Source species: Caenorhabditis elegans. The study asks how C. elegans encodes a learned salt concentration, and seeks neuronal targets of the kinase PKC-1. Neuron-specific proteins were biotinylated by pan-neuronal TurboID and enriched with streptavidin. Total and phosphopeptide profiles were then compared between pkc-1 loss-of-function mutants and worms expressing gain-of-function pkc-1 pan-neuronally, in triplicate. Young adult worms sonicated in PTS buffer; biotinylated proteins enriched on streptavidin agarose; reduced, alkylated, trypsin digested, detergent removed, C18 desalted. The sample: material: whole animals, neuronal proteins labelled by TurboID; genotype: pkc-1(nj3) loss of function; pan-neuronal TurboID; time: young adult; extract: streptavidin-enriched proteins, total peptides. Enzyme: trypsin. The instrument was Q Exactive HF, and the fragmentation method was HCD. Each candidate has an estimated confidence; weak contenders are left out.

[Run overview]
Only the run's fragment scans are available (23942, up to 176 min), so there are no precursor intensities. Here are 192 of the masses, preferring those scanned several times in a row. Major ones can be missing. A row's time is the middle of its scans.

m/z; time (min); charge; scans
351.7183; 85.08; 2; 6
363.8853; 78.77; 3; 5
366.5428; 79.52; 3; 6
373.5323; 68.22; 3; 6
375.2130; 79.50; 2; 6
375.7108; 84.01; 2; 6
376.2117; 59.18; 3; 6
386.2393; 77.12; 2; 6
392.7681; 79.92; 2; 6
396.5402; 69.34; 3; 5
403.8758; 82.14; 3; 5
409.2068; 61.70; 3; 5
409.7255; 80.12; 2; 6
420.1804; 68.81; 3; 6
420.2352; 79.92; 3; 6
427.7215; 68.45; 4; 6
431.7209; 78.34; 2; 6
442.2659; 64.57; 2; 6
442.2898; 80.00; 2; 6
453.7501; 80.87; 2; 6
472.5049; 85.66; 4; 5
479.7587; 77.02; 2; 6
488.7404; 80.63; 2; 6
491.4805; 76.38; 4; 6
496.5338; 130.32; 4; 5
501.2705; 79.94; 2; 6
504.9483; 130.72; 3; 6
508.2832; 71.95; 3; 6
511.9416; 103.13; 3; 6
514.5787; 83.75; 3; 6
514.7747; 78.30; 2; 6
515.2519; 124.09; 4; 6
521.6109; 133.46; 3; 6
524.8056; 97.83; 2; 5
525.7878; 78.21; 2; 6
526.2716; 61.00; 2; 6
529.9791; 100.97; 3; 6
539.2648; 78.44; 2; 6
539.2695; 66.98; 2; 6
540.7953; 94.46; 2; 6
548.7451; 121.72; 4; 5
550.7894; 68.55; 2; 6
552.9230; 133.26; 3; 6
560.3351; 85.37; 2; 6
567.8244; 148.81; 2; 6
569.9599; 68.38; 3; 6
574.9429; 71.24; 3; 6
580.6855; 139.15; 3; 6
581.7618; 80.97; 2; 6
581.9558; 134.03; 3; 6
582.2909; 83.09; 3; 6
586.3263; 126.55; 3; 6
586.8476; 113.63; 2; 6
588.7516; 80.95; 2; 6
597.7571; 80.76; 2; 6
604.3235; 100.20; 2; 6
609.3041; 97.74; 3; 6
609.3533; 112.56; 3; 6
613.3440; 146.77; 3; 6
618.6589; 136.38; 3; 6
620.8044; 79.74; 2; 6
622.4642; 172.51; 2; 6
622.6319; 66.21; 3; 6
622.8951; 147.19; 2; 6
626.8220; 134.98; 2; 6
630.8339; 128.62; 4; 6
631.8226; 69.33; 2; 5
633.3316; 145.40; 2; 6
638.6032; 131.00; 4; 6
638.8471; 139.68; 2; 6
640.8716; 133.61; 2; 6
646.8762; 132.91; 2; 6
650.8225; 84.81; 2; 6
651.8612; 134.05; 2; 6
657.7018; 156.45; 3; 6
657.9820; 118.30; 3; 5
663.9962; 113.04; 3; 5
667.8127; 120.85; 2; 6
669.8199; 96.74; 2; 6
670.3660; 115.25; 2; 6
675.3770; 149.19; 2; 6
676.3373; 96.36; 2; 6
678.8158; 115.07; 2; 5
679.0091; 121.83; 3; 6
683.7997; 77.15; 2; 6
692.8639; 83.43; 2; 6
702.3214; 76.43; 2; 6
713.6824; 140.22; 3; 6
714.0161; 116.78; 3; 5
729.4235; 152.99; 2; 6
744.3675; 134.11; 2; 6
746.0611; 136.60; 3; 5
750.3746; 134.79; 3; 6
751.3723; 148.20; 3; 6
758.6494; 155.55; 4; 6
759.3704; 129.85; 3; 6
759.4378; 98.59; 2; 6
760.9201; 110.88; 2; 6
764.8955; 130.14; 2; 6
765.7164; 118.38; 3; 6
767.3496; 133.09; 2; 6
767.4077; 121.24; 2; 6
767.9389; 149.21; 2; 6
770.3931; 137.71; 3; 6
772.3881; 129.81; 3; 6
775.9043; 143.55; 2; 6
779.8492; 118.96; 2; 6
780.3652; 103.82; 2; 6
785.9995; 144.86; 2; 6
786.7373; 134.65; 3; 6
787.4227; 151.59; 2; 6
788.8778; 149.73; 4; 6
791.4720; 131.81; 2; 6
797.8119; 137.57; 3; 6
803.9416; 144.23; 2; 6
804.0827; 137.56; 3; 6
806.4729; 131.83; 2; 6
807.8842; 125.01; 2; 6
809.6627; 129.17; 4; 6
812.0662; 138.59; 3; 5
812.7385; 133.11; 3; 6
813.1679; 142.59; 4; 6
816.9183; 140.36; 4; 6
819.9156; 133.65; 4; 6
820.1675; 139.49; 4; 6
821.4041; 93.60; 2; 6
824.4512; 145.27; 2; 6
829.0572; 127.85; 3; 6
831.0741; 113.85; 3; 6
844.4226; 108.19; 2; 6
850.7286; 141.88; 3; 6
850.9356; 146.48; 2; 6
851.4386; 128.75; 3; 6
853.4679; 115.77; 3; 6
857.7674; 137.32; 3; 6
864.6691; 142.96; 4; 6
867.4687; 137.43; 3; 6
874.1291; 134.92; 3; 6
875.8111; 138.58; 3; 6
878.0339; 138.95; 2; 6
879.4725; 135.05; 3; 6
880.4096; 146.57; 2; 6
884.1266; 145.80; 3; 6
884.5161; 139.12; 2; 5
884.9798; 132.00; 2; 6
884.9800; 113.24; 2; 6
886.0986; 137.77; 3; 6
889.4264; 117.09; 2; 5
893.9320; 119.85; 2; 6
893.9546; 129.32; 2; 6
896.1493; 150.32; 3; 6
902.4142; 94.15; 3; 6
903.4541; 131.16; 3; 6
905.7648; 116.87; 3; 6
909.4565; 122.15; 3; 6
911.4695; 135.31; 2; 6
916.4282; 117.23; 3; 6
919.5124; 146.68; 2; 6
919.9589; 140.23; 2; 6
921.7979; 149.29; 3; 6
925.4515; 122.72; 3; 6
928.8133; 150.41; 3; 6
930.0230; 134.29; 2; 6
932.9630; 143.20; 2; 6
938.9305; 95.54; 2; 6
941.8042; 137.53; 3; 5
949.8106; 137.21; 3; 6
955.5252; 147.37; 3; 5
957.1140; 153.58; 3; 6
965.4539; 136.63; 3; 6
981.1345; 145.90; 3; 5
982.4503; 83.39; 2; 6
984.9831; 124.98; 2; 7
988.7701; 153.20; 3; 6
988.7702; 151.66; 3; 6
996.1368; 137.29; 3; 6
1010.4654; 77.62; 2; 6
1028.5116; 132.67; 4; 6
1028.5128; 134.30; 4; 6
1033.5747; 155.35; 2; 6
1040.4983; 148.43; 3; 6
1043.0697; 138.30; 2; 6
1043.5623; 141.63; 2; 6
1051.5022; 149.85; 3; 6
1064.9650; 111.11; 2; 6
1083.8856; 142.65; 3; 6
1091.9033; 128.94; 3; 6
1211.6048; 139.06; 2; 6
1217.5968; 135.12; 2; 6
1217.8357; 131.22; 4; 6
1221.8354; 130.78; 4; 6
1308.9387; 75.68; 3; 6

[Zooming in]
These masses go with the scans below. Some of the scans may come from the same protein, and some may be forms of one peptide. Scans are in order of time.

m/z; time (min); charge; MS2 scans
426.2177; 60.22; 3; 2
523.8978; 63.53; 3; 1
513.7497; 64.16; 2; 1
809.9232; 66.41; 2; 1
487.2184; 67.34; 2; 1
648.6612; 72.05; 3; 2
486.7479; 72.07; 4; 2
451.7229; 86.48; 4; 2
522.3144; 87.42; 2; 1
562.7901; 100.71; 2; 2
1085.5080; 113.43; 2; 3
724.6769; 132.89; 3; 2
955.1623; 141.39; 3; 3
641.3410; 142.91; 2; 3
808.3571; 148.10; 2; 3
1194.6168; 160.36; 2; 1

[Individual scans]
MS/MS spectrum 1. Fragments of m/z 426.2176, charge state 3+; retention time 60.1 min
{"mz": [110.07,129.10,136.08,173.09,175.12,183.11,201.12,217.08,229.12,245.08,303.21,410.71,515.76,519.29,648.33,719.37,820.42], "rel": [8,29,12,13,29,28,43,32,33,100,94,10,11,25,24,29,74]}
Call: IDEVTAETDKR
How sure: 0.99
Other contenders: none in contention
Fragment assignments: 173.09 [int(TA)]; 175.12 [y1]; 201.12 [a2]; 217.08 [int(TD)]; 229.12 [b2]; 245.08 [int(DE)]; 303.21 [y2]; 410.71 [y7++]; 515.76 [y9-H2O++]; 519.29 [y4]; 648.33 [y5]; 719.37 [y6]; 820.42 [y7]

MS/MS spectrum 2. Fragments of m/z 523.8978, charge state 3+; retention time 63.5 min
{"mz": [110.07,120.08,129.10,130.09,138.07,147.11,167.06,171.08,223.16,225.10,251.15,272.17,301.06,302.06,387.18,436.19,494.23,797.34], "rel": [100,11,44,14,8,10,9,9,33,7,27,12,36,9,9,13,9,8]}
Call: HLQDMGDSHIC(+57.02)EK
How sure: 0.90
Other contenders: none in contention
Fragment assignments: 110.07 [H immonium]; 129.10 [y1-H2O]; 130.09 [y1-NH3]; 147.11 [y1]; 223.16 [a2]; 225.10 [int(SH)]; 251.15 [b2]; 387.18 [y6++]; 436.19 [y3]; 494.23 [b4]; 797.34 [b7]

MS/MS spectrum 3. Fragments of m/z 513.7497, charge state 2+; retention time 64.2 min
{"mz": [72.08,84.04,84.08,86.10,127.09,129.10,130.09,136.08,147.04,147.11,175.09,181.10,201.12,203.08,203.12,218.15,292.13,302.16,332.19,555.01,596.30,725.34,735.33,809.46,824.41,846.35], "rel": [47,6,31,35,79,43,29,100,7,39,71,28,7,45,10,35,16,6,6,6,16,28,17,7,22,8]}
Call: AMVETYNAK
How sure: 0.99
Other contenders: none in contention
Fragment assignments: 72.08 [V immonium]; 84.04 [E-H2O immonium]; 84.08 [K-NH3 immonium]; 129.10 [y1-H2O]; 130.09 [y1-NH3]; 136.08 [Y immonium]; 147.11 [y1]; 175.09 [a2]; 201.12 [y2-NH3]; 203.08 [b2]; 218.15 [y2]; 302.16 [b3]; 332.19 [y3]; 596.30 [y5]; 725.34 [y6]; 824.41 [y7]

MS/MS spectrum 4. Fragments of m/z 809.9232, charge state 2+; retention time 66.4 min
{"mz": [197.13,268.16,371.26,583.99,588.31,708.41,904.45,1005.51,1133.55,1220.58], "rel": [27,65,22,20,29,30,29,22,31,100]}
Call: ITAISQTTNTPTNTR
How sure: 0.90
Other contenders: none in contention
Fragment assignments: 197.13 [b2-H2O]; 268.16 [b3-H2O]; 588.31 [y5]; 904.45 [y8]; 1005.51 [y9]; 1133.55 [y10]; 1220.58 [y11]

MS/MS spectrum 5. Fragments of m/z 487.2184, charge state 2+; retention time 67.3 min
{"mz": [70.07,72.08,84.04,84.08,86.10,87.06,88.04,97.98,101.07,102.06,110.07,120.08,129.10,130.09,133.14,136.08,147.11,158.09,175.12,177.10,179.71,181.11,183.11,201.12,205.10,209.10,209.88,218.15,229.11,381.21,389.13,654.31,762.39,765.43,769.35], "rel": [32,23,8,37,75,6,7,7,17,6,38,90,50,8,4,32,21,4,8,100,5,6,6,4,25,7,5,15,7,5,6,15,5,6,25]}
Call: GFDSADYAK
How sure: 0.98
Other contenders: none in contention
Fragment assignments: 84.08 [K-NH3 immonium]; 88.04 [D immonium]; 120.08 [F immonium]; 129.10 [y1-H2O]; 130.09 [y1-NH3]; 136.08 [Y immonium]; 147.11 [y1]; 177.10 [a2]; 201.12 [y2-NH3]; 205.10 [b2]; 218.15 [y2]; 381.21 [y3]; 389.13 [int(DSAD)]; 654.31 [y6]; 769.35 [y7]

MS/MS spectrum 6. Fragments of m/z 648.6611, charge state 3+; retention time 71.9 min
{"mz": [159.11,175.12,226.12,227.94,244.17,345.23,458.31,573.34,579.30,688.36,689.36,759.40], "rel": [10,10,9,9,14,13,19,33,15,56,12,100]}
Call: KKEPQGTDDSVADDIVAR
How sure: 0.90
Other contenders: none in contention
Fragment assignments: 175.12 [y1]; 226.12 [int(PQ)]; 345.23 [y3]; 458.31 [y4]; 573.34 [y5]; 688.36 [y6]; 759.40 [y7]

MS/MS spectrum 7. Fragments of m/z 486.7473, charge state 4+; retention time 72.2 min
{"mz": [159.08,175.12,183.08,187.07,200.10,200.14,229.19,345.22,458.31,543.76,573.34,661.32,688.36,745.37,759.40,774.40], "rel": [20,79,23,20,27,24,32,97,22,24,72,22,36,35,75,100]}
Same neutral mass as scan 6, at another charge and at about the same time. Recurring here: that scan's y1, y3, y4, y5, y6 and y7.
Call: KKEPQGTDDSVADDIVAR
How sure: 0.90
Other contenders: none in contention
Fragment assignments: 159.08 [int(GT)]; 175.12 [y1]; 187.07 [int(AD)]; 345.22 [y3]; 458.31 [y4]; 543.76 [b10++]; 573.34 [y5]; 688.36 [y6]; 759.40 [y7]

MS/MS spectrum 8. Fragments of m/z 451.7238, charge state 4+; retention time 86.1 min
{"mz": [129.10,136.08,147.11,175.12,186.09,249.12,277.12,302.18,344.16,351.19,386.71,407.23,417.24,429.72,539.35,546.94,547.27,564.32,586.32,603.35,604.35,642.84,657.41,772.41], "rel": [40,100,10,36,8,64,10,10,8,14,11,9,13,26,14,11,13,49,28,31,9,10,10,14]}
Call: FENEKNNGVAHFLER
How sure: 0.99
Other contenders: none in contention
Fragment assignments: 175.12 [y1]; 249.12 [a2]; 277.12 [b2]; 351.19 [y5++]; 386.71 [y6++]; 417.24 [y3]; 564.32 [y4]; 642.84 [y11++]; 772.41 [y6]

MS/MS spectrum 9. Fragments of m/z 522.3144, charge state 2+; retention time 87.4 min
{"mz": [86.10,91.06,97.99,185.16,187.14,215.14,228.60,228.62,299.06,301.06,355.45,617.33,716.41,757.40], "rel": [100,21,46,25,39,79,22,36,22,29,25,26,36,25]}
Call: TLLVGGLQSR
How sure: 0.90
Other contenders: none in contention
Fragment assignments: 86.10 [L/I immonium]; 187.14 [a2]; 215.14 [b2]; 617.33 [y6]; 716.41 [y7]

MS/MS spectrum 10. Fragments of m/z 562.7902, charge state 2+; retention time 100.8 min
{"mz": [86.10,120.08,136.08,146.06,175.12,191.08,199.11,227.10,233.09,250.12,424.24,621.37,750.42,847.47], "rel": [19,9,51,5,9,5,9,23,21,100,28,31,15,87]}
Call: NYPEFVSLR
How sure: 0.99
Other contenders: none in contention
Fragment assignments: 86.10 [L/I immonium]; 120.08 [F immonium]; 136.08 [Y immonium]; 175.12 [y1]; 199.11 [int(PE-CO)]; 227.10 [int(PE)]; 250.12 [a2]; 424.24 [y7++]; 621.37 [y5]; 750.42 [y6]; 847.47 [y7]

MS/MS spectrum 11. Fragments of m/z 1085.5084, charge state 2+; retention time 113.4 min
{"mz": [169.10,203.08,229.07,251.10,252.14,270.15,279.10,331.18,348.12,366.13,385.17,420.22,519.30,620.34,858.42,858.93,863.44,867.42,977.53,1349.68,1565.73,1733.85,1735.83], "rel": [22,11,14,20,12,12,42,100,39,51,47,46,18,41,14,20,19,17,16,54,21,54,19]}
Call: unidentified

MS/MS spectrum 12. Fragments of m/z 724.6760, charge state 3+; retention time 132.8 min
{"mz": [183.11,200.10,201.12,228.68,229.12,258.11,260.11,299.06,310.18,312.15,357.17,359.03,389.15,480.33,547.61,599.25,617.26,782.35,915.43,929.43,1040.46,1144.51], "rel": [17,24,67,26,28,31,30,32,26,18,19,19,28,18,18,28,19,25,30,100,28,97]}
Call: EVMQEVAQLSQFDDELYK
How sure: 0.90
Other contenders: none in contention
Fragment assignments: 200.10 [int(AQ)]; 201.12 [a2]; 229.12 [b2]; 258.11 [int(QE)]; 260.11 [int(MQ)]; 310.18 [y2]; 357.17 [int(QEV)]; 389.15 [int(MQE)]; 599.25 [b5-H2O]; 617.26 [b5]; 782.35 [y6]; 915.43 [b8]; 929.43 [y7]; 1040.46 [y8-NH3]; 1144.51 [y9]

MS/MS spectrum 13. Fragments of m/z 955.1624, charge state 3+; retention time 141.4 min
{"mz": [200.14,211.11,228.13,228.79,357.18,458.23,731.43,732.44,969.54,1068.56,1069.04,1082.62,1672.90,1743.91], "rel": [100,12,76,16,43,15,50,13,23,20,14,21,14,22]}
Call: NLETTAVYDIASQEFVLHTPTTTALK
How sure: 0.90
Other contenders: none in contention
Fragment assignments: 200.14 [a2]; 211.11 [b2-NH3]; 228.13 [b2]; 357.18 [b3]; 458.23 [b4]; 731.43 [y7]; 969.54 [y9]; 1082.62 [y10]; 1672.90 [y15]; 1743.91 [y16]

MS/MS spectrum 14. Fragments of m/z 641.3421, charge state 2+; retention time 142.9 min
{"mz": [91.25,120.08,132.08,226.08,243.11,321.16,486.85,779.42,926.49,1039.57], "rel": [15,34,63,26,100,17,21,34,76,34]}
Call: NQLFAFWLSR
How sure: 0.90
Other contenders: none in contention
Fragment assignments: 120.08 [F immonium]; 226.08 [b2-NH3]; 243.11 [b2]; 779.42 [y6]; 926.49 [y7]; 1039.57 [y8]

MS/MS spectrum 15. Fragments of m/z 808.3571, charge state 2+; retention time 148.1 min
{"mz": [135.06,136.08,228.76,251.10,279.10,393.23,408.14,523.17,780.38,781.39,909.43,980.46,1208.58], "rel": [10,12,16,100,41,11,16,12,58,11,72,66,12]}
Call: DYEDLAEAMANAFR
How sure: 0.99
Other contenders: none in contention
Fragment assignments: 136.08 [Y immonium]; 251.10 [a2]; 279.10 [b2]; 393.23 [y3]; 408.14 [b3]; 523.17 [b4]; 780.38 [y7]; 909.43 [y8]; 980.46 [y9]; 1208.58 [y11]

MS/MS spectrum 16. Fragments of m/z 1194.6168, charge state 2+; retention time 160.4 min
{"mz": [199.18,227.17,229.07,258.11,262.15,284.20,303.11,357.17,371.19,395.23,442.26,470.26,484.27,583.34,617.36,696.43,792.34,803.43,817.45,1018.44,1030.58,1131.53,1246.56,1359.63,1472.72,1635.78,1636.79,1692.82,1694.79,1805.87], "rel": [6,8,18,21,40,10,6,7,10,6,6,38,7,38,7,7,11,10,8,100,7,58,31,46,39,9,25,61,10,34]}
Call: LIGEAVLGYILDLPESGPSSDSR
How sure: 0.99
Other contenders: none in contention
Fragment assignments: 199.18 [a2]; 227.17 [b2]; 258.11 [int(GEA)]; 262.15 [y2]; 284.20 [b3]; 357.17 [int(GEAV)]; 371.19 [int(IGEA)]; 395.23 [b4-H2O]; 484.27 [b5]; 583.34 [b6]; 696.43 [b7]; 792.34 [y8]; 1018.44 [y10]; 1131.53 [y11]; 1246.56 [y12]; 1359.63 [y13]; 1472.72 [y14]; 1635.78 [y15]; 1692.82 [y16]; 1805.87 [y17]

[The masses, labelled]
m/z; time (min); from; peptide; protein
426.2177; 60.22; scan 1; IDEVTAETDKR; SAP domain-containing protein (Q9N3G0)
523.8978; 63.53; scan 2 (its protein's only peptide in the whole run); HLQDMGDSHIC(+57.02)EK; dsc-4 (rests on one peptide)
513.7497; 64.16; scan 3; AMVETYNAK; daf-31
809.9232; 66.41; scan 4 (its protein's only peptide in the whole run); ITAISQTTNTPTNTR; rbc-2 (rests on one peptide)
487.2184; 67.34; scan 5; GFDSADYAK; nra-2
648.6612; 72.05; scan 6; KKEPQGTDDSVADDIVAR; sars-1
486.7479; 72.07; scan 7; KKEPQGTDDSVADDIVAR; sars-1
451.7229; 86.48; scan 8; FENEKNNGVAHFLER; ucr-1
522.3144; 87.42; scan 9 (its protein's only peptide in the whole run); TLLVGGLQSR; ostb-1 (rests on one peptide)
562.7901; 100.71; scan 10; NYPEFVSLR; vha-13
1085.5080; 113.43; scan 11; unknown; -
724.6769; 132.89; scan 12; EVMQEVAQLSQFDDELYK; sars-1
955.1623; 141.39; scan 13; NLETTAVYDIASQEFVLHTPTTTALK; acox-1.2
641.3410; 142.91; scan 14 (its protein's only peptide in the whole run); NQLFAFWLSR; asp-3 (rests on one peptide)
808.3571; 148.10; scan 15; DYEDLAEAMANAFR; vha-13
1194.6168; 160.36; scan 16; LIGEAVLGYILDLPESGPSSDSR; nra-2

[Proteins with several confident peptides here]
- Scans 5 and 16: 2 peptides of Nicalin (nra-2, A5JYX8). These scans cover residues 286-294 and 418-440 of its 563 residues.
- Scans 6, 7 and 12: 2 peptides of Probable serine--tRNA ligase, cytoplasmic (sars-1, Q18678). These scans cover residues 70-87 and 232-249 of its 487 residues.
- Scans 10 and 15: 2 peptides of V-type proton ATPase catalytic subunit A (vha-13, Q9XW92). These scans cover residues 457-465 and 589-602 of its 606 residues.